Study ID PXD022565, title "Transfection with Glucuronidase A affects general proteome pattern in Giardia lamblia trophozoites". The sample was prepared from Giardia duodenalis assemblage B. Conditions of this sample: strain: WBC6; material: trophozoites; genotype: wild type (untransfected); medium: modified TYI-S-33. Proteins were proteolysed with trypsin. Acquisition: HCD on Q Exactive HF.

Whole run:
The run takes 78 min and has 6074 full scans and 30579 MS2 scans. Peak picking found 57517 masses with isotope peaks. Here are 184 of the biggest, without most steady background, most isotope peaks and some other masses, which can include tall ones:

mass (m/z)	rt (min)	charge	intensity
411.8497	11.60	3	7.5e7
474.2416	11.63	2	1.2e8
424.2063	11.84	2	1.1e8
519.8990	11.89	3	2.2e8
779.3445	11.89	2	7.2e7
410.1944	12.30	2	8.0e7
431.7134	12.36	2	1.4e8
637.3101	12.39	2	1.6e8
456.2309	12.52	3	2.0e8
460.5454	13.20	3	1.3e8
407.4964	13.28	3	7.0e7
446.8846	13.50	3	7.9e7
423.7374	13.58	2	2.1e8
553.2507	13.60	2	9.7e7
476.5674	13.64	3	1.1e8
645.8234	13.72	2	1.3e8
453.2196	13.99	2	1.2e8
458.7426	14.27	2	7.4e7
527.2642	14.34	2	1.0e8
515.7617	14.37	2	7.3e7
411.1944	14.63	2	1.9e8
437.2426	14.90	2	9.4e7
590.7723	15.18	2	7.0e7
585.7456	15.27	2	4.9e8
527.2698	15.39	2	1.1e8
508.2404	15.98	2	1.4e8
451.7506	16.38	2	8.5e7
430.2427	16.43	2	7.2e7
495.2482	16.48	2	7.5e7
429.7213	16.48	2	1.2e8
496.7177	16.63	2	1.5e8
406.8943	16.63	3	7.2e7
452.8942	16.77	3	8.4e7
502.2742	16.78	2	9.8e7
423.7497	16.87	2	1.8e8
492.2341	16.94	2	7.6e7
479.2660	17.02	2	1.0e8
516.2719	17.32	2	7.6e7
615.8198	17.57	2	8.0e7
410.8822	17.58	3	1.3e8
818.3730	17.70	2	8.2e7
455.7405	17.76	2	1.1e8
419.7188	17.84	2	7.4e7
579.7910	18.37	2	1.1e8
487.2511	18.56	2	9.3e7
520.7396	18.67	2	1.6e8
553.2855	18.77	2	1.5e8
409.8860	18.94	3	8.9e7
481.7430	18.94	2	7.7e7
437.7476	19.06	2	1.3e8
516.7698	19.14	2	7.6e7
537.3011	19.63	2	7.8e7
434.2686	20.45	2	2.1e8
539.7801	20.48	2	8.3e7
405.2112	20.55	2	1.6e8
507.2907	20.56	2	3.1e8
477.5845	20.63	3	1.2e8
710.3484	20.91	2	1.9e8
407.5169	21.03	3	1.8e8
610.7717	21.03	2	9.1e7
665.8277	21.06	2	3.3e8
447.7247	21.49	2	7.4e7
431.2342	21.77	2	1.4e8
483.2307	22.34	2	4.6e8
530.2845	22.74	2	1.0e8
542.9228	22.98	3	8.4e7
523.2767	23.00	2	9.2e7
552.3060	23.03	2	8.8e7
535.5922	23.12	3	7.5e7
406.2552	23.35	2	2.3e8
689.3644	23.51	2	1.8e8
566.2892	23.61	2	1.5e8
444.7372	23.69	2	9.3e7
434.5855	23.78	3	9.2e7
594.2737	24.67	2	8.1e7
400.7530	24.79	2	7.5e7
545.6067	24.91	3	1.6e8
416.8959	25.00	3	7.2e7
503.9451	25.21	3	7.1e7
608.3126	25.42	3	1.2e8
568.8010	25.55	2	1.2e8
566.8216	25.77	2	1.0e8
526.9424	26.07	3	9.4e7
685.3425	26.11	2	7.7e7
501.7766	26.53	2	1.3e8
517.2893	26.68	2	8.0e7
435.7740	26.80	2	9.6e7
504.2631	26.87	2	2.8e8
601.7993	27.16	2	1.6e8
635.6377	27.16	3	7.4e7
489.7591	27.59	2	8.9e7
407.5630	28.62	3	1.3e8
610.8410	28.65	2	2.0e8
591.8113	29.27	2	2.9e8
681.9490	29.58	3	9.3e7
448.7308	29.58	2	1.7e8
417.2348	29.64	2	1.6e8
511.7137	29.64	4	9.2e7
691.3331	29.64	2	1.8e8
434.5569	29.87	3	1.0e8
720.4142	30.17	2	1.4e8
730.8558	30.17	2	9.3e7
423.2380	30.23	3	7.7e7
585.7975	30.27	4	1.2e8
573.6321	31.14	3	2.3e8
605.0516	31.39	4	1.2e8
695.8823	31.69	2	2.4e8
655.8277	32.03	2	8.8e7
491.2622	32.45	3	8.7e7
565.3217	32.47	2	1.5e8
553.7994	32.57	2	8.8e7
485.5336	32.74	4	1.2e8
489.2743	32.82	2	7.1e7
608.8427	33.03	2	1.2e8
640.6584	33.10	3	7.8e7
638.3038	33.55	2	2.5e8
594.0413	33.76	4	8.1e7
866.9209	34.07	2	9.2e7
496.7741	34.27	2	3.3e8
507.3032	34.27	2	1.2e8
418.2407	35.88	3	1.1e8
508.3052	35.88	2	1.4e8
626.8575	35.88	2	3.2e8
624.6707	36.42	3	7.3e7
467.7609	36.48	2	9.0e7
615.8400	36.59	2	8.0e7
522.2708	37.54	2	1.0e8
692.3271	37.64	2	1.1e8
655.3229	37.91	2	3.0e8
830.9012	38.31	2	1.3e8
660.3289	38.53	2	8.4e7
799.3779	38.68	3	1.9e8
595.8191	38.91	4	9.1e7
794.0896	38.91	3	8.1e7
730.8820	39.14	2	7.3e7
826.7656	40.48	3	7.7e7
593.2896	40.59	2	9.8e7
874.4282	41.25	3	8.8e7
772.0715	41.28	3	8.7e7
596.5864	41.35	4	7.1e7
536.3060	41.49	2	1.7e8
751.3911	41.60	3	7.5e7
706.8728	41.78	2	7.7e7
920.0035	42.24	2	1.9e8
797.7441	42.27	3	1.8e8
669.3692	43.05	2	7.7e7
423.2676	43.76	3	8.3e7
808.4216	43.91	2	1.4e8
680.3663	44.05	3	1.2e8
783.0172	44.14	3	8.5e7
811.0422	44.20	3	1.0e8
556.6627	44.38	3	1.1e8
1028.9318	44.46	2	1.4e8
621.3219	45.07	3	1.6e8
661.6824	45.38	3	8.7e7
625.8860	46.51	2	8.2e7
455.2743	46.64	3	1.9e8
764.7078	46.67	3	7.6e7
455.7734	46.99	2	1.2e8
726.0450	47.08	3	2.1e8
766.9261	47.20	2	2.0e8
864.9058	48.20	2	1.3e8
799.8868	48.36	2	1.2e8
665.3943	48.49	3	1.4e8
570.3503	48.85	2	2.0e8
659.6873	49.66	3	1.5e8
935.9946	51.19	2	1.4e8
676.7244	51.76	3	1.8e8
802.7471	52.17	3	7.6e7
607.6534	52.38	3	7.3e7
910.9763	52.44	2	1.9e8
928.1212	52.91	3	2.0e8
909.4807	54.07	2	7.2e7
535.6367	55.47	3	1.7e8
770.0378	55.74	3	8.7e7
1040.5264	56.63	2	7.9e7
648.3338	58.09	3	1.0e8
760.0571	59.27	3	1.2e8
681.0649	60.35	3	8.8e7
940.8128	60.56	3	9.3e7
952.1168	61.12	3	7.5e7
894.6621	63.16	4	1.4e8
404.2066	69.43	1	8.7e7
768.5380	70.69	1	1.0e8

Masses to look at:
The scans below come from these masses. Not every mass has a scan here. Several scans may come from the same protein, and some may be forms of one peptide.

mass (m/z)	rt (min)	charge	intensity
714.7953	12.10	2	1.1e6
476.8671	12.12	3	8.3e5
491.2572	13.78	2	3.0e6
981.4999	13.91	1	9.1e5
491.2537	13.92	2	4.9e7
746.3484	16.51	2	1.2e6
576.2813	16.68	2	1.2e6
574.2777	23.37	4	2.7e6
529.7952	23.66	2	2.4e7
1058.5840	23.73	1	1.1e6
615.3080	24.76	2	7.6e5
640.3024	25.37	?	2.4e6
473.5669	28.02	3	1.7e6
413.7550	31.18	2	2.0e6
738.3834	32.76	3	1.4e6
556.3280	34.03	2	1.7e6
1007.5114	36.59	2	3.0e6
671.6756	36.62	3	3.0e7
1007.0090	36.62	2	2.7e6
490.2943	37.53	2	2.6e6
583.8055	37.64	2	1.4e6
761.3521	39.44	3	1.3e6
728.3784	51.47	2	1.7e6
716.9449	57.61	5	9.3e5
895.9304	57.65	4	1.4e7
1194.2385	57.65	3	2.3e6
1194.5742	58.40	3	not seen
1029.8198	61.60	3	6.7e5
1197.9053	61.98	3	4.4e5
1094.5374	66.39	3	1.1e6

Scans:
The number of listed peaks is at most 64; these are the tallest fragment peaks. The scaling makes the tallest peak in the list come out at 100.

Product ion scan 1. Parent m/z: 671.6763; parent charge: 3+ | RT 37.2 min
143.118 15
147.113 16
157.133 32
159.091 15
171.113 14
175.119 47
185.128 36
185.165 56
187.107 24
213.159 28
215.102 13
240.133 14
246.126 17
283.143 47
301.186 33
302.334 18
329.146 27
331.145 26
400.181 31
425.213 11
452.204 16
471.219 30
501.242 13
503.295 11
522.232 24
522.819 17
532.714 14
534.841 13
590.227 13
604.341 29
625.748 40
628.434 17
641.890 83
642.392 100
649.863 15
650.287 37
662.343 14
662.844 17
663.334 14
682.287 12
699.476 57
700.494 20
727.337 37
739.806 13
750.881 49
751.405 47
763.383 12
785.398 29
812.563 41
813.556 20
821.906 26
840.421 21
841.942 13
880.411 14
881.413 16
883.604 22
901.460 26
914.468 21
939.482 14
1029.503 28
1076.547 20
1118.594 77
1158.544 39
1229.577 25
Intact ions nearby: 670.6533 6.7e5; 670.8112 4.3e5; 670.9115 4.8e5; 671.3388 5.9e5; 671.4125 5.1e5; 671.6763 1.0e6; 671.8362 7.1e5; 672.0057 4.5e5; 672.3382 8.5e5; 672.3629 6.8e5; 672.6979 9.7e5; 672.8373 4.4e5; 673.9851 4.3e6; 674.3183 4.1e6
Ranked matches:
1. VAC[+57.0215]IGAWHPANVQYTVAR	fairly confident
Peak assignments:
143.12 → a2
159.09 → imm W
171.11 → b2
175.12 → y1
331.15 → b3
785.40 → y14^2+
841.94 → y15^2+
1118.59 → y10

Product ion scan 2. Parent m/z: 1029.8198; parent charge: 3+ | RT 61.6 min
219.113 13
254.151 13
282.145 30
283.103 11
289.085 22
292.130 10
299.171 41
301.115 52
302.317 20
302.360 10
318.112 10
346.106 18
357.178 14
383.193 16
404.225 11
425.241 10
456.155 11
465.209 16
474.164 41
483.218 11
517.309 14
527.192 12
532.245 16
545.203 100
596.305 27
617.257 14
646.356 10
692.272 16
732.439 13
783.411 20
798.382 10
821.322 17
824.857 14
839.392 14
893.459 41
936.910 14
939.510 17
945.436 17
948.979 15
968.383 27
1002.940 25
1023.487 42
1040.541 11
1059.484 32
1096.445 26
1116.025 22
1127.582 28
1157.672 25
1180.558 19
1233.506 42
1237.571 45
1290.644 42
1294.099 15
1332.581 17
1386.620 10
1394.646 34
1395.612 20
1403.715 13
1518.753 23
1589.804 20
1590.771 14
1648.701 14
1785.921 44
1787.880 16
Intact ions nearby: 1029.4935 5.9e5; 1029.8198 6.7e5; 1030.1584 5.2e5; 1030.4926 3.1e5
Ranked matches: no reliable match

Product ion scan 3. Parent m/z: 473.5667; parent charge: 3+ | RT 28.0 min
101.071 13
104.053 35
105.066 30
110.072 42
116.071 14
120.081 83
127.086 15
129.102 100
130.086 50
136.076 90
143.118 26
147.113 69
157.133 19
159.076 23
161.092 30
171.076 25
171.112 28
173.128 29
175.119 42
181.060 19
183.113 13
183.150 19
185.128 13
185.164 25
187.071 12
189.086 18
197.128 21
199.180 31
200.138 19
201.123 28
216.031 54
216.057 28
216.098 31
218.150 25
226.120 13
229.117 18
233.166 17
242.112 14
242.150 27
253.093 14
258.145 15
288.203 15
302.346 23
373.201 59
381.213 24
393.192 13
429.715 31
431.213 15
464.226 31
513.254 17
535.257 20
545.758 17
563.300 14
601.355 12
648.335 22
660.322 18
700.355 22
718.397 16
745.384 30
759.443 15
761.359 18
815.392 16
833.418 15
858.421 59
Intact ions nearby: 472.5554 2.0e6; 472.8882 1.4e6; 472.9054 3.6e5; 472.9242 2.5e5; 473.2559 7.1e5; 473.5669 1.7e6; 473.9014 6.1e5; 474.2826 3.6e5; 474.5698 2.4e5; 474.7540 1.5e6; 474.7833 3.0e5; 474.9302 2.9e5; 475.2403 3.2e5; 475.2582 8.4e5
Ranked matches:
1. TSAVAMPTFNSHR	fairly confident
Peak assignments:
104.05 → imm M
110.07 → imm H
120.08 → imm F
161.09 → a2
171.08 → b2-H2O
175.12 → y1
189.09 → b2
242.11 → b3-H2O
242.15 → internal AVA
258.15 → internal SAV
429.72 → y7^2+
513.25 → y4
660.32 → y5
858.42 → y7

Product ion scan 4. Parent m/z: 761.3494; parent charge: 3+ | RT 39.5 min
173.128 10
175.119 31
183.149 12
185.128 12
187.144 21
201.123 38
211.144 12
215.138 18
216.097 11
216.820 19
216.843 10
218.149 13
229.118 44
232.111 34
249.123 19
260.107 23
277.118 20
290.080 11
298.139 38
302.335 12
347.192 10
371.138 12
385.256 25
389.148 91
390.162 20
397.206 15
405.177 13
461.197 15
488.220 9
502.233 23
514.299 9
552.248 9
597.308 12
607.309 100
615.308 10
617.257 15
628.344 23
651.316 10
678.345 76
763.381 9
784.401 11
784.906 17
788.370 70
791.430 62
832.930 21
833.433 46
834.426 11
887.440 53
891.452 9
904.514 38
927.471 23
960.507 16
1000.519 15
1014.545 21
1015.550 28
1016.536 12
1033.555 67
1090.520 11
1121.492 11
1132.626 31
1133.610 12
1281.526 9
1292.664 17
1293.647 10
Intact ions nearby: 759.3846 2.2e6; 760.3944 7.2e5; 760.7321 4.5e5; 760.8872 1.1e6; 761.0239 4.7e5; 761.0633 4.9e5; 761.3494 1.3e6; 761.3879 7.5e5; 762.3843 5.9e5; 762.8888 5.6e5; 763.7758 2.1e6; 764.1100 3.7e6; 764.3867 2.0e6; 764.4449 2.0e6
Ranked matches:
1. KMFDQLNDEC[+57.0215]LVC[+57.0215]NEPIR picked at isotope +1	confident
Peak assignments:
175.12 → y1
385.26 → y3
488.22 → b8-NH3^2+
514.30 → y4
552.25 → b9-H2O^2+
628.34 → y5
763.38 → b6
788.37 → y6
887.44 → y7
1000.52 → y8
1121.49 → b9
1281.53 → b10

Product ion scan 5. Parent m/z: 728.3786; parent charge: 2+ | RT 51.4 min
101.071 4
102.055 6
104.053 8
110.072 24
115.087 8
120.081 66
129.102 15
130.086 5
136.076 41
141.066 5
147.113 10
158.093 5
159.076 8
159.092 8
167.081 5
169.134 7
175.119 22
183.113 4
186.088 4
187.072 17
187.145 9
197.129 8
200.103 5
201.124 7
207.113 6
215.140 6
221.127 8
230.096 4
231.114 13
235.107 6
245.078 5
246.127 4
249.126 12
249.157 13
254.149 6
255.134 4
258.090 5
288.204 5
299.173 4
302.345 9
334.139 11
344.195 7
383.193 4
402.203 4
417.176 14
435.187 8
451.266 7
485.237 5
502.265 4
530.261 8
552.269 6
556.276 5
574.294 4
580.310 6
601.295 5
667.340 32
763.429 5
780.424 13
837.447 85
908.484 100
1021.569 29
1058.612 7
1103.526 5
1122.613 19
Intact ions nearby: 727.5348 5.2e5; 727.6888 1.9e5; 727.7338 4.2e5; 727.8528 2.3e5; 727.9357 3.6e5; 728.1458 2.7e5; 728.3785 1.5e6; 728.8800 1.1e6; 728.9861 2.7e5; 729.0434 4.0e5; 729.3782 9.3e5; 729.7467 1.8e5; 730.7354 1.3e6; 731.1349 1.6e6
Ranked matches:
1. GEFTLAGISEYIR	confident
Peak assignments:
102.06 → imm E
120.08 → imm F
136.08 → imm Y
158.09 → y1-NH3
159.08 → a2
175.12 → y1
183.11 → internal IS-H2O
187.07 → b2
187.15 → internal TL-CO
197.13 → internal TL-H2O
201.12 → internal IS
215.14 → internal TL
221.13 → internal FT-CO
231.11 → internal FT-H2O
249.13 → internal FT
288.20 → y2
334.14 → b3
417.18 → b4-H2O
435.19 → b4
451.27 → y3
530.26 → b5-H2O
580.31 → y4
601.30 → b6-H2O
667.34 → y5
780.42 → y6
837.45 → y7
908.48 → y8
1021.57 → y9
1122.61 → y10

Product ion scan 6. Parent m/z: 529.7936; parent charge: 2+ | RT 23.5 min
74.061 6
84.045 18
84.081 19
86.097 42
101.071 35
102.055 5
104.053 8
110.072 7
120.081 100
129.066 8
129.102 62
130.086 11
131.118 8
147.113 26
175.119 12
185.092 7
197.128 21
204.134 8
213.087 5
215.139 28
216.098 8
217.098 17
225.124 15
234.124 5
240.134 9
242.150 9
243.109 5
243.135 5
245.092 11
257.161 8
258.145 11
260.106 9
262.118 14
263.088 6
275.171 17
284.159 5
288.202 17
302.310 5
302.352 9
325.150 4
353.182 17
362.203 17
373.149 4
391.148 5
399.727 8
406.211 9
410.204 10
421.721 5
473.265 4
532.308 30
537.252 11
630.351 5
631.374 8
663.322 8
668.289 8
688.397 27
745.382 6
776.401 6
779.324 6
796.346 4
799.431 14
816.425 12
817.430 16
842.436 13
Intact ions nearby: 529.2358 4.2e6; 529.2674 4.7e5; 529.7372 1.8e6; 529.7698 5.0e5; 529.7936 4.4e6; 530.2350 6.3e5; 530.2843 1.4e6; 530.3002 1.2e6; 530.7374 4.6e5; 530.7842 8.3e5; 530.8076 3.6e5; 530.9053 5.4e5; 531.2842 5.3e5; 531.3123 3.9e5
Ranked matches:
1. ELQGVGLSAGK	confident
Peak assignments:
84.05 → imm E-H2O
84.08 → imm K-NH3
86.10 → imm L/I
101.07 → imm Q
102.06 → a1
129.10 → y1-H2O
130.09 → y1-NH3
147.11 → y1
204.13 → y2
215.14 → a2
216.10 → internal SAG
225.12 → b2-H2O
243.14 → b2
257.16 → y3-H2O
258.15 → y3-NH3
275.17 → y3
353.18 → b3-H2O
362.20 → y4
399.73 → y9-H2O^2+
410.20 → b4-H2O
532.31 → y6
631.37 → y7
688.40 → y8
799.43 → y9-NH3
Probable second peptide in the scan: FNQMMMQK (2+, m/z 529.23): b2 262.12, y3 406.21, y4 537.25, y5 668.29, y6 796.35

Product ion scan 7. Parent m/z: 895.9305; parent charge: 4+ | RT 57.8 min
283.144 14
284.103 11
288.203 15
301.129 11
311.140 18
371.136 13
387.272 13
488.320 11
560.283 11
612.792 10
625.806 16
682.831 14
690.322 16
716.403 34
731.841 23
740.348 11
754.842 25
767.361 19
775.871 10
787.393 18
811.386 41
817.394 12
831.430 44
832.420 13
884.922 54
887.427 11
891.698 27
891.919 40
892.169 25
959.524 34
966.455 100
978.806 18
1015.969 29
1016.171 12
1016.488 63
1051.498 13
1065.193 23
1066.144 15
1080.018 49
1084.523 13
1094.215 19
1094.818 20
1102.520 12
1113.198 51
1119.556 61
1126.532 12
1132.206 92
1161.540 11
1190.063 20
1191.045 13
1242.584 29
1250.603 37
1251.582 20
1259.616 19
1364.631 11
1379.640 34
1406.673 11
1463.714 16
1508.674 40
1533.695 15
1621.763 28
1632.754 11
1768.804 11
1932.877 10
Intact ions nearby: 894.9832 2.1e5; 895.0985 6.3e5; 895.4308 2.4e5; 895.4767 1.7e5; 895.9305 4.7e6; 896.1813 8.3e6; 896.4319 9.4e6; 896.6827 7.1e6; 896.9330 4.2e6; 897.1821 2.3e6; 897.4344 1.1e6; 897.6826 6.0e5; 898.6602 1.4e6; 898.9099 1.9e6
Ranked matches:
1. WGGSFIRPEATGYGAVYFLEEMC[+57.0215]KDNNTVIR	confident
Peak assignments:
283.14 → internal YF-CO
288.20 → y2
301.13 → b3
311.14 → internal YF
387.27 → y3
488.32 → y4
560.28 → y9^2+
625.81 → y10^2+
690.32 → y11^2+
716.40 → y6
731.84 → b14-NH3^2+
740.35 → b14^2+
754.84 → y12^2+
767.36 → b15-NH3^2+
775.87 → b15^2+
787.39 → b7-NH3
811.39 → y13^2+
831.43 → y7
884.92 → y14^2+
959.52 → y8
966.46 → y15^2+
1015.97 → y16^2+
1016.17 → y26^3+
1051.50 → y17^2+
1065.19 → y27^3+
1080.02 → y18^2+
1084.52 → b10-NH3
1094.22 → y28^3+
1102.52 → y9-NH3
1113.20 → y29^3+
1119.56 → y9
1132.21 → y30^3+
1161.54 → y19^2+
1190.06 → y20^2+
1242.58 → b12-NH3
1250.60 → y10
1259.62 → b12
1379.64 → y11
1508.67 → y12
1533.70 → b15-NH3
1621.76 → y13
1632.75 → b16-NH3
1768.80 → y14

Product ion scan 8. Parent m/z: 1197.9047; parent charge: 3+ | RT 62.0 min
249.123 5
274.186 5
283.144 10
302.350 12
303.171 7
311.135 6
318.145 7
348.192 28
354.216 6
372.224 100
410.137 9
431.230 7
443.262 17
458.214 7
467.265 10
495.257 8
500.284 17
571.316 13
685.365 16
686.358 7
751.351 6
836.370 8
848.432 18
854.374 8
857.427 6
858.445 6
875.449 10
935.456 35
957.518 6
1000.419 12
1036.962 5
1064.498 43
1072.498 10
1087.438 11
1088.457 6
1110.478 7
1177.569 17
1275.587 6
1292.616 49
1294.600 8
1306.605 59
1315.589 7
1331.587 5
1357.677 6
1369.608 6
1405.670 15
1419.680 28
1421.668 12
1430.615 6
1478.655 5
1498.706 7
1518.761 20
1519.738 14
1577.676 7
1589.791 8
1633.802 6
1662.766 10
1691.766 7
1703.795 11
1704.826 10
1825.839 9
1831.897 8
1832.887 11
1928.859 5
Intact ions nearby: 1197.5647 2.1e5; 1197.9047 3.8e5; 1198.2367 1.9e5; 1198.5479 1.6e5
Ranked matches:
1. AIYFFSQQSPEHNLYMDLIDIESYNAGAPQK picked at isotope +2	fairly confident
Peak assignments:
283.14 → internal YF-CO
311.14 → internal YF
348.19 → b3
354.22 → y3-H2O
372.22 → y3
410.14 → internal YMD
443.26 → y4
467.27 → a4
495.26 → b4
500.28 → y5
571.32 → y6
685.37 → y7
848.43 → y8
857.43 → b7
935.46 → y9
1064.50 → y10
1072.50 → b9
1177.57 → y11
1275.59 → y12-NH3
1292.62 → y12
1294.60 → y23-NH3^2+
1405.67 → y13
1518.76 → y14
1633.80 → y15
1662.77 → b14
1825.84 → b15

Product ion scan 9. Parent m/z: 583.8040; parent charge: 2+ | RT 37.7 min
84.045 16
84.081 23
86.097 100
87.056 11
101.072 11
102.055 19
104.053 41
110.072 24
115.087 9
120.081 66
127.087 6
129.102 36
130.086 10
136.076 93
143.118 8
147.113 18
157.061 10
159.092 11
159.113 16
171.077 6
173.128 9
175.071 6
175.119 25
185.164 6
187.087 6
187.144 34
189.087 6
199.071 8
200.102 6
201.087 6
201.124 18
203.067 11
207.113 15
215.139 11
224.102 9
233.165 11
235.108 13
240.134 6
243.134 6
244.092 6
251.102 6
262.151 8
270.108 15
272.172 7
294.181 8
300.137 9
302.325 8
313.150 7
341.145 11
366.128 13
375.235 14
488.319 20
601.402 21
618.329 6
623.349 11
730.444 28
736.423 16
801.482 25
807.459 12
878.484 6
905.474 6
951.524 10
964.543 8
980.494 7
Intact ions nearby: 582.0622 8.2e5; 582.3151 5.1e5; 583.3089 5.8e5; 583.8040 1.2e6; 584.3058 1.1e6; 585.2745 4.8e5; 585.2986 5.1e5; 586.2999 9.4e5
Ranked matches:
1. SDYAELIISR	confident
From: TMP52 (QR46_4655, A0A132NMS5)
Peak assignments:
84.05 → imm E-H2O
86.10 → imm L/I
102.06 → imm E
136.08 → imm Y
175.07 → a2
175.12 → y1
203.07 → b2
262.15 → y2
366.13 → b3
375.24 → y3
488.32 → y4
601.40 → y5
730.44 → y6
801.48 → y7
964.54 → y8

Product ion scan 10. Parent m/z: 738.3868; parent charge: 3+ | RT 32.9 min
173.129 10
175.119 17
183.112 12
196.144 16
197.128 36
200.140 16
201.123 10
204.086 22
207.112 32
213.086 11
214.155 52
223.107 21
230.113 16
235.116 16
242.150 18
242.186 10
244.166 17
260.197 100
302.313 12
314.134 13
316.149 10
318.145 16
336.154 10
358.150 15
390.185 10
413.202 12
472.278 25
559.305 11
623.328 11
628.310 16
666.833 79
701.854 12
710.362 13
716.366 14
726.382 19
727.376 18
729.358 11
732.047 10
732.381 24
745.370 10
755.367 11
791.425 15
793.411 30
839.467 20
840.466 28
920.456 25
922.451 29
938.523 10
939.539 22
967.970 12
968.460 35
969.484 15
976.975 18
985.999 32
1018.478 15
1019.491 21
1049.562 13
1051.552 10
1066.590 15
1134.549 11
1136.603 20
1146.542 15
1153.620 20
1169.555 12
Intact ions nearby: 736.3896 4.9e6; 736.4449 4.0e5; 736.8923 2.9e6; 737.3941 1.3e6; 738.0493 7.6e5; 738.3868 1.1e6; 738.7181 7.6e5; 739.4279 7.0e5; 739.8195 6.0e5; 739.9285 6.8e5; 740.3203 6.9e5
Ranked matches:
1. QLSALRPNSVSHESFSPDLK picked at isotope +1	fairly confident
Peak assignments:
173.13 → internal LS-CO
183.11 → internal LS-H2O
201.12 → internal LS
213.09 → internal PD
214.16 → a2
242.15 → b2
242.19 → y2-H2O
260.20 → y2
413.20 → internal SPDL
472.28 → y4
559.31 → y5
666.83 → y12^2+
701.85 → b13-NH3^2+
710.36 → b13^2+
732.05 → parent-H2O^3+
732.38 → parent-NH3^3+
745.37 → b14-NH3^2+
793.41 → y7
922.45 → y8
967.97 → b18-H2O^2+
968.46 → b18-NH3^2+
976.98 → b18^2+
986.00 → y18^2+
1049.56 → b10-NH3
1066.59 → b10
1136.60 → b11-NH3
1146.54 → y10
1153.62 → b11

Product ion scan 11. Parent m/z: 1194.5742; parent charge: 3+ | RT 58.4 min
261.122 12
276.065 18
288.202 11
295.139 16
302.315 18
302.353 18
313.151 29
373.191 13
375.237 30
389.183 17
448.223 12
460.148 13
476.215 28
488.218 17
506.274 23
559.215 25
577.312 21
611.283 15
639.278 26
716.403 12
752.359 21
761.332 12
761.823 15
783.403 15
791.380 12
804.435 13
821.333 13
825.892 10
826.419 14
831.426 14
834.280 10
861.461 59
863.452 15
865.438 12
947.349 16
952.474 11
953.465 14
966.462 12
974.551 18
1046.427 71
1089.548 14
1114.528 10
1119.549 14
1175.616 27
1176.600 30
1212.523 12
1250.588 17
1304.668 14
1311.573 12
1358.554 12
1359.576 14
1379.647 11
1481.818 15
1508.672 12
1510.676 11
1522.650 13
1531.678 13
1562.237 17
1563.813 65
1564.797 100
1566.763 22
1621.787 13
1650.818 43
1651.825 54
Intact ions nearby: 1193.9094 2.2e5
Ranked matches:
1. WGGSFIRPEATGYGAVYFLEEMC[+57.0215]KDNNTVIR picked at isotope +1	fairly confident
Peak assignments:
288.20 → y2
716.40 → y6
831.43 → y7
966.46 → y15^2+
1119.55 → y9
1250.59 → y10
1311.57 → b23^2+
1379.65 → y11
1508.67 → y12
1621.79 → y13

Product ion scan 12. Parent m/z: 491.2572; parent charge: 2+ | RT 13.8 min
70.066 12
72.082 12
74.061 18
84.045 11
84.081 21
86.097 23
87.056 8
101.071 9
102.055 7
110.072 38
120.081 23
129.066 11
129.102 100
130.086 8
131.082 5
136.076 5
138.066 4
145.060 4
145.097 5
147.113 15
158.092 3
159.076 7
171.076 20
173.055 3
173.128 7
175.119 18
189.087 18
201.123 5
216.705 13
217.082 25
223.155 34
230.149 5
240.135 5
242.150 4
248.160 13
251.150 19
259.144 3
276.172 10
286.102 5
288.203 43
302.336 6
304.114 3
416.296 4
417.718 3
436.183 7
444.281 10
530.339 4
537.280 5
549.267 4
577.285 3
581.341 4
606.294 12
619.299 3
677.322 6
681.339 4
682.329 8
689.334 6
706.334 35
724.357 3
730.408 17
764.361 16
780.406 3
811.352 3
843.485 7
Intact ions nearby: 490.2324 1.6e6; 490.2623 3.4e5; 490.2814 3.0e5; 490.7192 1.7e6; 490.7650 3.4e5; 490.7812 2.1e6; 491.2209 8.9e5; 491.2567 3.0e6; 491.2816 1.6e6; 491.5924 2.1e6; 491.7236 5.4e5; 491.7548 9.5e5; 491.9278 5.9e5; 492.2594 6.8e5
Ranked matches:
1. FKSESDIR	fairly confident
Peak assignments:
84.05 → imm E-H2O
84.08 → imm K-NH3
86.10 → imm L/I
102.06 → imm E
120.08 → imm F
158.09 → y1-NH3
175.12 → y1
259.14 → b2-NH3
276.17 → b2
288.20 → y2
417.72 → y7^2+
619.30 → y5
706.33 → y6
Probable second peptide in the scan: TDSAGLC[+57.0215]EK (2+, m/z 490.72): y1 147.11, b2 217.08, b3 304.11, y3 436.18, y4 549.27, y5 606.29, y7 764.36

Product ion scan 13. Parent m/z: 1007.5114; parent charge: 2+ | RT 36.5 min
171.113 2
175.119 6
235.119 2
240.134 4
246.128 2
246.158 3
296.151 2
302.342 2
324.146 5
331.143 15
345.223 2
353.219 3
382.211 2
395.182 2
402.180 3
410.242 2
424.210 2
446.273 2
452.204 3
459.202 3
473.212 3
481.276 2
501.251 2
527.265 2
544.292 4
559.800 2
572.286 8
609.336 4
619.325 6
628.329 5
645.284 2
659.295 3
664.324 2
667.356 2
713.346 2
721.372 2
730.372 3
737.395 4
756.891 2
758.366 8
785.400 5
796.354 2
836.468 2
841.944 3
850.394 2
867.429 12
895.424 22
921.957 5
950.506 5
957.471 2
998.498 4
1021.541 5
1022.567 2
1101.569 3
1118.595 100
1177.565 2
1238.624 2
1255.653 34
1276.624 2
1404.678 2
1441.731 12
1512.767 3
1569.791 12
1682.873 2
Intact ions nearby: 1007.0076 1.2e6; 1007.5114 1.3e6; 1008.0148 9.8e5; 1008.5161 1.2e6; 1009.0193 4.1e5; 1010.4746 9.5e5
Ranked matches:
1. VAC[+57.0215]IGAWHPANVQYTVAR picked at isotope +1	confident
Peak assignments:
171.11 → b2
175.12 → y1
235.12 → internal HP
246.16 → y2
296.15 → internal WH-CO
324.15 → internal WH
331.14 → b3
345.22 → y3
382.21 → internal PANV
395.18 → internal AWH
402.18 → internal AC[+57.0215]IG
446.27 → y4
452.20 → internal GAWH
501.25 → b5
544.29 → a6
559.80 → y10^2+
572.29 → b6
609.34 → y5
619.33 → y11-H2O^2+
628.33 → y11^2+
721.37 → y12^2+
730.37 → a7
737.40 → y6
756.89 → y13^2+
758.37 → b7
785.40 → y14^2+
836.47 → y7
841.94 → y15^2+
867.43 → a8
895.42 → b8
921.96 → y16^2+
950.51 → y8
957.47 → y17^2+
998.50 → parent-NH3^2+
1021.54 → y9
1101.57 → y10-NH3
1118.60 → y10
1177.57 → b11
1238.62 → y11-NH3
1255.65 → y11
1276.62 → b12
1404.68 → b13
1441.73 → y12
1512.77 → y13
1569.79 → y14
1682.87 → y15

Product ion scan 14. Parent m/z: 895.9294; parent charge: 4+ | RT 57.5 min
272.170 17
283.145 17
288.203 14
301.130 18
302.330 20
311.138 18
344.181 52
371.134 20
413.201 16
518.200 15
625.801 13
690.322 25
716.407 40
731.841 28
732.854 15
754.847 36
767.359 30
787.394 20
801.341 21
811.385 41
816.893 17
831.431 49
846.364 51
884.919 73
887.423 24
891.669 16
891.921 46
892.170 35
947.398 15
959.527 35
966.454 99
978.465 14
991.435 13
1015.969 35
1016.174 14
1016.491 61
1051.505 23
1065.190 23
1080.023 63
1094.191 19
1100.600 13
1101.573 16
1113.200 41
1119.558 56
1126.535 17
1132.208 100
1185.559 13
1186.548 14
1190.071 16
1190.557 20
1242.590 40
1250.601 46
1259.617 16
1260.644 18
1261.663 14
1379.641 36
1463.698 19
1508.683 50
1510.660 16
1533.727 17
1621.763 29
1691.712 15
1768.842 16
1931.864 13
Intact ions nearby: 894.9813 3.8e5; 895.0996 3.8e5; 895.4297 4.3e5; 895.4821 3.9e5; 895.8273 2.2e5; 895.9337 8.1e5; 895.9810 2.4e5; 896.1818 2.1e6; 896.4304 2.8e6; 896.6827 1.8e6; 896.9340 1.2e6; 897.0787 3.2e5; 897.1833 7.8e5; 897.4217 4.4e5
The same precursor as scan 7 and at about the same time. Shared peaks include scan 7's y17^2+, y18^2+, y20^2+, y26^3+, y27^3+, y28^3+, y29^3+ and y30^3+.
Ranked matches:
1. WGGSFIRPEATGYGAVYFLEEMC[+57.0215]KDNNTVIR	confident
Peak assignments:
283.15 → internal YF-CO
288.20 → y2
301.13 → b3
311.14 → internal YF
518.20 → internal C[+57.0215]KDN
625.80 → y10^2+
690.32 → y11^2+
716.41 → y6
731.84 → b14-NH3^2+
754.85 → y12^2+
767.36 → b15-NH3^2+
787.39 → b7-NH3
811.39 → y13^2+
816.89 → b16-NH3^2+
831.43 → y7
884.92 → y14^2+
891.67 → parent-NH3^4+
891.92 → parent-NH3^4+ M+1
892.17 → parent-NH3^4+ M+2
959.53 → y8
966.45 → y15^2+
978.47 → y25^3+
1016.17 → y26^3+
1051.51 → y17^2+
1065.19 → y27^3+
1080.02 → y18^2+
1094.19 → y28^3+
1113.20 → y29^3+
1119.56 → y9
1132.21 → y30^3+
1185.56 → b11-NH3
1190.07 → y20^2+
1242.59 → b12-NH3
1250.60 → y10
1259.62 → b12
1379.64 → y11
1508.68 → y12
1533.73 → b15-NH3
1621.76 → y13
1768.84 → y14

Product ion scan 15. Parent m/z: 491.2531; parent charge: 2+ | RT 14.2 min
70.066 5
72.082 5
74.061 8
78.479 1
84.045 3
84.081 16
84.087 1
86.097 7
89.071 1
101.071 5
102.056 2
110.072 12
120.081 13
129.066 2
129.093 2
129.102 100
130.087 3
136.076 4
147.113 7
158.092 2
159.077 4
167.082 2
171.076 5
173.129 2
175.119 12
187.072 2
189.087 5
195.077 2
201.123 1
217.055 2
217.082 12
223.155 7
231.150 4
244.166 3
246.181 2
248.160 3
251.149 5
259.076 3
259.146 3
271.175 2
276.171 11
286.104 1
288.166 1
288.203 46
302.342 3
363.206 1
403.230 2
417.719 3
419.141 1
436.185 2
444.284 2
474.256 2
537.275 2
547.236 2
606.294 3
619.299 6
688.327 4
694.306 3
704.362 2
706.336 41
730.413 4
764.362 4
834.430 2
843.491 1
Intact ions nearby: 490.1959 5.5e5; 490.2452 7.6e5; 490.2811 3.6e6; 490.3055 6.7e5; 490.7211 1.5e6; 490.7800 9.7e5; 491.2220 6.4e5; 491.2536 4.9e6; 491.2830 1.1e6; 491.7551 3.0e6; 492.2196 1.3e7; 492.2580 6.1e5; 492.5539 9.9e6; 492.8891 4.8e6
Same precursor as scan 12 and at about the same time. The peaks in common include that scan's b2, y1, y2, y5, y6 and y7^2+.
Ranked matches:
1. FKSESDIR	confident
Peak assignments:
84.05 → imm E-H2O
84.08 → imm K-NH3
86.10 → imm L/I
102.06 → imm E
120.08 → imm F
158.09 → y1-NH3
175.12 → y1
259.15 → b2-NH3
271.18 → y2-NH3
276.17 → b2
288.20 → y2
363.21 → b3
403.23 → y3
417.72 → y7^2+
419.14 → internal SESD
619.30 → y5
688.33 → y6-H2O
694.31 → b6
706.34 → y6
834.43 → y7
Probable second peptide in the scan: HIGQTPVTK (2+, m/z 490.78): y1 147.11, y2 248.16, b2 251.15, y4 444.28, b5 537.28, y7 730.41, y8 843.49

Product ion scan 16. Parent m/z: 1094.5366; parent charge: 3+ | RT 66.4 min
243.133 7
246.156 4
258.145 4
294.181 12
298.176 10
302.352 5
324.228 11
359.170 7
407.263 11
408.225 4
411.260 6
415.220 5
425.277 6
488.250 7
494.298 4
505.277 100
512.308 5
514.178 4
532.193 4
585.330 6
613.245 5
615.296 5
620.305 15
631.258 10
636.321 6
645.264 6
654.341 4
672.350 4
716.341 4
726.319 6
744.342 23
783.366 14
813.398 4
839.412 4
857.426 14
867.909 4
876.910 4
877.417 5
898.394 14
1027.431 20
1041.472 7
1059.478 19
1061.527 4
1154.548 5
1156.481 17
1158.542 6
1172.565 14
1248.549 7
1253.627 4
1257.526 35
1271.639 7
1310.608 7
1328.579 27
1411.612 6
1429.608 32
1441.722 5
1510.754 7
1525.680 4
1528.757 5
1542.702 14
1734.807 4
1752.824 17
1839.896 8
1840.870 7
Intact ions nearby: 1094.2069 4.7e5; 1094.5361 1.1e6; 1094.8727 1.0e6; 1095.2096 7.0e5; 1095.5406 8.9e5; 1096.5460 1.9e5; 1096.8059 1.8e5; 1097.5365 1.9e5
Ranked matches:
1. IEGSEEVISDLVGLSPILTATEEDYDPNFK picked at isotope +1	confident
Peak assignments:
243.13 → b2
258.15 → internal GLS
294.18 → y2
298.18 → internal LSP
324.23 → internal PIL
359.17 → internal PNF
408.23 → y3
411.26 → internal LSPI
415.22 → internal VISD
425.28 → internal PILT
488.25 → y4-NH3
505.28 → y4
620.31 → y5
645.26 → b6
716.34 → a7
726.32 → b7-H2O
744.34 → b7
783.37 → y6
839.41 → b8-H2O
857.43 → b8
867.91 → y15-H2O^2+
876.91 → y15^2+
877.42 → y15^2+ M+1
898.39 → y7
1027.43 → y8
1041.47 → b10-H2O
1059.48 → b10
1154.55 → b11-H2O
1156.48 → y9
1172.57 → b11
1253.63 → b12-H2O
1257.53 → y10
1271.64 → b12
1328.58 → y11
1411.61 → y12-H2O
1429.61 → y12
1441.72 → b14
1510.75 → b15-H2O
1525.68 → y13-NH3
1528.76 → b15
1542.70 → y13
1734.81 → y15-H2O
1752.82 → y15

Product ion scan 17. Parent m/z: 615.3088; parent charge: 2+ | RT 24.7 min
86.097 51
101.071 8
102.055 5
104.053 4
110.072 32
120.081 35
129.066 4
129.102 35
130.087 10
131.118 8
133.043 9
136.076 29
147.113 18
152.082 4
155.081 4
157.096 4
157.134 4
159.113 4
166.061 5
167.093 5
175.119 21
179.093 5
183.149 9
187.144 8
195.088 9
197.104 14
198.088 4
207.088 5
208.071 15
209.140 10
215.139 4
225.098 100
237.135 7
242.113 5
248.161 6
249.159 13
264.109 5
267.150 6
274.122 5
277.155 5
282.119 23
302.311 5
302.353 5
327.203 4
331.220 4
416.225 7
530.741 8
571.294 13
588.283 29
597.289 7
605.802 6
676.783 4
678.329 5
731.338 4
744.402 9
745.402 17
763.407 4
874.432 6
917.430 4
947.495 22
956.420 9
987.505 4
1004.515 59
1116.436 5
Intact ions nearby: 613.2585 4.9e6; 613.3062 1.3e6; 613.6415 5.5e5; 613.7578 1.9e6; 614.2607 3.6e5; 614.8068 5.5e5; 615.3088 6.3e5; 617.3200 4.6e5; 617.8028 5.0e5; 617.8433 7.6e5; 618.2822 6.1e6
Ranked matches:
1. SHGPSFSIGPSR picked at isotope +1	confident
From: SHIPPO repeat domain-containing protein (QR46_1561, A0A132NWI9)
Peak assignments:
86.10 → imm L/I
110.07 → imm H
120.08 → imm F
155.08 → internal GP
167.09 → internal HG-CO
175.12 → y1
195.09 → internal HG
197.10 → a2
207.09 → b2-H2O
225.10 → b2
242.11 → internal GPS
264.11 → b3-H2O
282.12 → b3
416.23 → y4
571.29 → y11^2+
605.80 → parent-H2O^2+
745.40 → y7-H2O
763.41 → y7
947.50 → y9
1004.52 → y10

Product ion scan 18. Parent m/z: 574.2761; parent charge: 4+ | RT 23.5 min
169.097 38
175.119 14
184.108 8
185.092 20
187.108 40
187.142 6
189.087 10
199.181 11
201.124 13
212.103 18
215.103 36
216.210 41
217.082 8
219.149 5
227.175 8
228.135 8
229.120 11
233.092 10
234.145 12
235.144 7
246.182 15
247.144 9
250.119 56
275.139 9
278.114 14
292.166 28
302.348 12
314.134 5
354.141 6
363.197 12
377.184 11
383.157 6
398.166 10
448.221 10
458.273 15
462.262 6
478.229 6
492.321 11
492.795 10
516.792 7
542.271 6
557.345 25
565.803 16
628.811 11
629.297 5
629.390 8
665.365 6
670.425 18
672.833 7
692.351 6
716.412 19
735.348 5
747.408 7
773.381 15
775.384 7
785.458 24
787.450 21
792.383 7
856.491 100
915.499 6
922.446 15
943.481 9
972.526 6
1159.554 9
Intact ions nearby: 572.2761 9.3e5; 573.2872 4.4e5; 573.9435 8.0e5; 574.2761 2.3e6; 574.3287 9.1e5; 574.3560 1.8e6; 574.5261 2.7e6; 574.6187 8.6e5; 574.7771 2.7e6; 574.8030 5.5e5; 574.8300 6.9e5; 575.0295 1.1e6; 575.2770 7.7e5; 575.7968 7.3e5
Ranked matches:
1. VDPNGEVHTDGNSGQASHFVVK	fairly confident
Peak assignments:
187.11 → a2
215.10 → b2
246.18 → y2
492.32 → y4
716.41 → y6
787.45 → y7
792.38 → y15^2+
915.50 → y8
972.53 → y9

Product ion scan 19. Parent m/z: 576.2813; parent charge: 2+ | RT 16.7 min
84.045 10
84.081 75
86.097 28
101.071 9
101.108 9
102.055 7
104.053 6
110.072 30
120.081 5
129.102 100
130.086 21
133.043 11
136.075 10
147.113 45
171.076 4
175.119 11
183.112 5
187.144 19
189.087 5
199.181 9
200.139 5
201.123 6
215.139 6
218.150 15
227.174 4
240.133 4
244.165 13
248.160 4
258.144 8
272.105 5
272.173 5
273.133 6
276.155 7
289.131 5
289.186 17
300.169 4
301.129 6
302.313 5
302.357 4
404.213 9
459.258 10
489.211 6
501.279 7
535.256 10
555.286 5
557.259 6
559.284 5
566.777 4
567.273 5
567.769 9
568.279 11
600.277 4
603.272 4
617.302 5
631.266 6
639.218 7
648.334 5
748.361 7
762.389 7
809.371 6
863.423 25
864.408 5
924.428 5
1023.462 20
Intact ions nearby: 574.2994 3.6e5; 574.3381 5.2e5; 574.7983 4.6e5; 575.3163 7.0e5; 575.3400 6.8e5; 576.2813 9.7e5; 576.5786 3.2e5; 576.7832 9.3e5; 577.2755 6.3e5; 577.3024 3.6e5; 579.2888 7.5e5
Ranked matches:
1. KC[+57.0215]TNIMDAAK	confident
From: TMP52 (QR46_4655, A0A132NMS5)
Peak assignments:
84.08 → imm K-NH3
86.10 → imm L/I
101.11 → a1
104.05 → imm M
129.10 → y1-H2O
130.09 → y1-NH3
133.04 → imm C(cam)
147.11 → y1
200.14 → y2-H2O
201.12 → y2-NH3
218.15 → y2
272.11 → b2-NH3
289.13 → b2
289.19 → y3
404.21 → y4
489.21 → internal C[+57.0215]TNI
535.26 → y5
567.27 → parent-H2O^2+
567.77 → parent-NH3^2+
600.28 → b5-NH3
617.30 → b5
648.33 → y6
748.36 → b6
762.39 → y7
863.42 → y8
1023.46 → y9

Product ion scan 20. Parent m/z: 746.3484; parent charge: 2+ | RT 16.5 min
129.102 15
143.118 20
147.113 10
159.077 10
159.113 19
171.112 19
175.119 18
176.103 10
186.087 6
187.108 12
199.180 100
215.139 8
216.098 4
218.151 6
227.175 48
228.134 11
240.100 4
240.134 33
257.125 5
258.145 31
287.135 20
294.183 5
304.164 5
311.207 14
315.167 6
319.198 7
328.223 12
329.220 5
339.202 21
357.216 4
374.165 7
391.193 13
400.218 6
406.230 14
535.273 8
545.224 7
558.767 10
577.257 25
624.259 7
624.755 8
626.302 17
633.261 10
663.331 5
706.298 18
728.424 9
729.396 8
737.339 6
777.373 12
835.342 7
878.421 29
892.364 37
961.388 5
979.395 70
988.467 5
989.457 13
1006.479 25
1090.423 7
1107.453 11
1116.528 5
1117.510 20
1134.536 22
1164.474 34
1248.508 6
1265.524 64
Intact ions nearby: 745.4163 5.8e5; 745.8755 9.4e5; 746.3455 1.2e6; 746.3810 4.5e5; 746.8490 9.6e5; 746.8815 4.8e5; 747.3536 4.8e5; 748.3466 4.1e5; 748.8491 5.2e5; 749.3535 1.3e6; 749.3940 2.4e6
Ranked matches:
1. LITGQSGEEGESER	confident
Peak assignments:
159.08 → internal TG
175.12 → y1
186.09 → internal GQ
199.18 → a2
215.14 → internal IT
216.10 → internal QS
227.18 → b2
287.14 → y2-NH3
304.16 → y2
328.22 → b3
374.17 → y3-NH3
391.19 → y3
400.22 → internal ITGQ
545.22 → y10-H2O^2+
577.26 → y5
624.26 → y12-H2O^2+
624.76 → y12-NH3^2+
633.26 → y12^2+
706.30 → y6
737.34 → parent-H2O^2+
835.34 → y7
892.36 → y8
961.39 → y9-H2O
979.40 → y9
1090.42 → y10-NH3
1107.45 → y10
1164.47 → y11
1265.52 → y12
Probable second peptide in the scan: GLSVQQTNQESTAK (2+, m/z 745.88): y1 147.11, b2 171.11, y2 218.15, b3 258.15, y3 319.20, b4 357.22, y4 406.23, y5 535.27, y6 663.33, y7 777.37, y8 878.42, y9 1006.48, y10 1134.54

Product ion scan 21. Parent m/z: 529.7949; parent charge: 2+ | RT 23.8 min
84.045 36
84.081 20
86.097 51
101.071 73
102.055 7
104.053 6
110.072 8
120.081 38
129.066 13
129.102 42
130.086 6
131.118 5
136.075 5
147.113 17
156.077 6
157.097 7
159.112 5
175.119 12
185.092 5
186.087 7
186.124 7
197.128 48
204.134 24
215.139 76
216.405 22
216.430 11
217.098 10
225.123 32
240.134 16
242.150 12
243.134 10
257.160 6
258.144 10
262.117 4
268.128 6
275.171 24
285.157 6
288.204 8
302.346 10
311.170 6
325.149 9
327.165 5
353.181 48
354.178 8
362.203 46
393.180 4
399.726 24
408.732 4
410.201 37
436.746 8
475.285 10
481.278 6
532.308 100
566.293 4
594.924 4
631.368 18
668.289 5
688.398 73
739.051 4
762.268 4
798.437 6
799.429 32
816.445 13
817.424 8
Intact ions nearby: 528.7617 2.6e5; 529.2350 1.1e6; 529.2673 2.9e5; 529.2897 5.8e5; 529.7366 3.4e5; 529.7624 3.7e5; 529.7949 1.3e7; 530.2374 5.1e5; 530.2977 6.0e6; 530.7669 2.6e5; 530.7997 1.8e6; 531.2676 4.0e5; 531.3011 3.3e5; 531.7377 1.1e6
Same precursor as scan 6 and at about the same time. Shared peaks include scan 6's b2, y1, y2, y3, y4, y6 and y8.
Ranked matches:
1. ELQGVGLSAGK	confident
Peak assignments:
84.05 → imm E-H2O
84.08 → imm K-NH3
86.10 → imm L/I
101.07 → imm Q
102.06 → a1
129.07 → internal AG
129.10 → y1-H2O
130.09 → y1-NH3
147.11 → y1
157.10 → internal GV
186.09 → internal QG
186.12 → y2-H2O
204.13 → y2
215.14 → a2
225.12 → b2-H2O
242.15 → internal LQ
243.13 → b2
257.16 → y3-H2O
258.14 → y3-NH3
275.17 → y3
285.16 → internal QGV
353.18 → b3-H2O
362.20 → y4
399.73 → y9-H2O^2+
408.73 → y9^2+
410.20 → b4-H2O
475.29 → y5
532.31 → y6
566.29 → b6-H2O
688.40 → y8
798.44 → y9-H2O
799.43 → y9-NH3

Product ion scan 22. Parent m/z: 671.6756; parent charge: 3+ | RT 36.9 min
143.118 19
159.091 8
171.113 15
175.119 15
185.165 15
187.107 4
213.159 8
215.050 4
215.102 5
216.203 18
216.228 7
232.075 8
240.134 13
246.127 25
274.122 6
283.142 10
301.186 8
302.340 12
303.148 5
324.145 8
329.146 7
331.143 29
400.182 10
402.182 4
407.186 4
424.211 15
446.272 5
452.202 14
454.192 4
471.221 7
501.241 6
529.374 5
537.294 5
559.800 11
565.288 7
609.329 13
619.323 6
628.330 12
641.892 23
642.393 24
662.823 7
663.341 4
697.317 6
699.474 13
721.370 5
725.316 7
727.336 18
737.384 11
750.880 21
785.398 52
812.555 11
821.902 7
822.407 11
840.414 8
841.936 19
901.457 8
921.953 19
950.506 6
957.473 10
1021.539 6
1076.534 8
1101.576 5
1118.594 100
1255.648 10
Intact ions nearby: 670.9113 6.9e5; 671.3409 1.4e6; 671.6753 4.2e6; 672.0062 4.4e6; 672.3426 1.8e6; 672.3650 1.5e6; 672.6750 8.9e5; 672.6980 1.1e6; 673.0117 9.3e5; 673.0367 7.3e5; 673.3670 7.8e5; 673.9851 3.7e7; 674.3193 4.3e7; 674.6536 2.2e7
Same precursor as scan 1 and at about the same time. The peaks in common include scan 1's b2, b3, y1, y10, y14^2+ and y15^2+.
Ranked matches:
1. VAC[+57.0215]IGAWHPANVQYTVAR	confident
Peak assignments:
143.12 → a2
159.09 → imm W
171.11 → b2
175.12 → y1
232.08 → internal AC[+57.0215]
246.13 → internal C[+57.0215]I-CO
274.12 → internal C[+57.0215]I
303.15 → a3
324.15 → internal WH
331.14 → b3
402.18 → internal AC[+57.0215]IG
446.27 → y4
452.20 → internal GAWH
501.24 → b5
559.80 → y10^2+
609.33 → y5
619.32 → y11-H2O^2+
628.33 → y11^2+
721.37 → y12^2+
737.38 → y6
785.40 → y14^2+
841.94 → y15^2+
921.95 → y16^2+
950.51 → y8
957.47 → y17^2+
1021.54 → y9
1101.58 → y10-NH3
1118.59 → y10
1255.65 → y11

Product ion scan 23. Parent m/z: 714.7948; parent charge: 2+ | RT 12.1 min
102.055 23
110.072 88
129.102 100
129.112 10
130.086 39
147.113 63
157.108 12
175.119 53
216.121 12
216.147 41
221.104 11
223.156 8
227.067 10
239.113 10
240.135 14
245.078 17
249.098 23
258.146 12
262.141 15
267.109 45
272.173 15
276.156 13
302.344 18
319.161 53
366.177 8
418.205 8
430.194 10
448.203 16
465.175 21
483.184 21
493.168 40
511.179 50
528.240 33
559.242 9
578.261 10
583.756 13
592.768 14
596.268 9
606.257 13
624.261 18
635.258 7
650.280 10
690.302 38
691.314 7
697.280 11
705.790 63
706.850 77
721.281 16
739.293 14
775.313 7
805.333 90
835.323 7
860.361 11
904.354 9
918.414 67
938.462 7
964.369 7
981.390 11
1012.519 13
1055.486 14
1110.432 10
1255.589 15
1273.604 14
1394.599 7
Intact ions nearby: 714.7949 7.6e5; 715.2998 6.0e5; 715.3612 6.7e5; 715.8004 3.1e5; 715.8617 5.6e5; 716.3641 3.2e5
Ranked matches:
1. EDEHIDNQEGDK	confident
Peak assignments:
102.06 → a1
110.07 → imm H
129.10 → y1-H2O
130.09 → y1-NH3
147.11 → y1
227.07 → b2-H2O
239.11 → internal EH-CO
245.08 → b2
249.10 → internal EH-H2O
262.14 → y2
267.11 → internal EH
319.16 → y3
366.18 → internal HID
430.19 → y4-H2O
448.20 → y4
483.18 → a4
493.17 → b4-H2O
511.18 → b4
528.24 → y9^2+
559.24 → y5-NH3
583.76 → y10-H2O^2+
592.77 → y10^2+
596.27 → a5
606.26 → b5-H2O
624.26 → b5
650.28 → y11^2+
690.30 → y6
705.79 → parent-H2O^2+
721.28 → b6-H2O
739.29 → b6
805.33 → y7
835.32 → b7-H2O
918.41 → y8
964.37 → b8-NH3
981.39 → b8
1055.49 → y9
1110.43 → b9

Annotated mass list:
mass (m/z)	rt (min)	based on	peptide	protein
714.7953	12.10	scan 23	EDEHIDNQEGDK	-
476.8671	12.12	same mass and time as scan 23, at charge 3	EDEHIDNQEGDK	-
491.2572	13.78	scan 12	FKSESDIR	-
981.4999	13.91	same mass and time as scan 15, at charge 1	FKSESDIR	-
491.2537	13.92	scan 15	FKSESDIR	-
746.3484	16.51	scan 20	LITGQSGEEGESER	-
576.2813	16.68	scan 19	KC[+57.0215]TNIMDAAK	TMP52 (A0A132NMS5)
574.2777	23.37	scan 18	VDPNGEVHTDGNSGQASHFVVK	-
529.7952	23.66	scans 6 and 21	ELQGVGLSAGK	-
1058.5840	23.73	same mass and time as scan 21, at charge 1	ELQGVGLSAGK	-
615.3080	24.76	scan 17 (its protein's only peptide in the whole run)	SHGPSFSIGPSR picked at isotope +1	SHIPPO repeat domain-containing protein (A0A132NWI9) (rests on one peptide)
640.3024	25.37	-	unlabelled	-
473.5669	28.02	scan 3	TSAVAMPTFNSHR	-
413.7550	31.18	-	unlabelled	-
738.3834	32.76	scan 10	QLSALRPNSVSHESFSPDLK picked at isotope +1	-
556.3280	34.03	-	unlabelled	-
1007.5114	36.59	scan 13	VAC[+57.0215]IGAWHPANVQYTVAR picked at isotope +1	-
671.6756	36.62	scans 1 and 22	VAC[+57.0215]IGAWHPANVQYTVAR	-
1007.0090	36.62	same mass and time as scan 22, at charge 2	VAC[+57.0215]IGAWHPANVQYTVAR	-
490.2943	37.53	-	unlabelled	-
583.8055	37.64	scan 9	SDYAELIISR	TMP52 (A0A132NMS5)
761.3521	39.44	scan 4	KMFDQLNDEC[+57.0215]LVC[+57.0215]NEPIR picked at isotope +1	-
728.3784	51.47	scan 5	GEFTLAGISEYIR	-
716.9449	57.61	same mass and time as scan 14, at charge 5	WGGSFIRPEATGYGAVYFLEEMC[+57.0215]KDNNTVIR	-
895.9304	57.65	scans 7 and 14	WGGSFIRPEATGYGAVYFLEEMC[+57.0215]KDNNTVIR	-
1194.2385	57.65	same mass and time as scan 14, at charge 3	WGGSFIRPEATGYGAVYFLEEMC[+57.0215]KDNNTVIR	-
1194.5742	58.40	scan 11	WGGSFIRPEATGYGAVYFLEEMC[+57.0215]KDNNTVIR picked at isotope +1	-
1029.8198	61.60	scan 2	unlabelled	-
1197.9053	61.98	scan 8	AIYFFSQQSPEHNLYMDLIDIESYNAGAPQK picked at isotope +2	-
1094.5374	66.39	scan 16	IEGSEEVISDLVGLSPILTATEEDYDPNFK picked at isotope +1	-

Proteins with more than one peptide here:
- Scans 9 and 19: 2 peptides of TMP52 (QR46_4655, A0A132NMS5). These scans cover residues 181-190 and 371-380 of its 468 residues.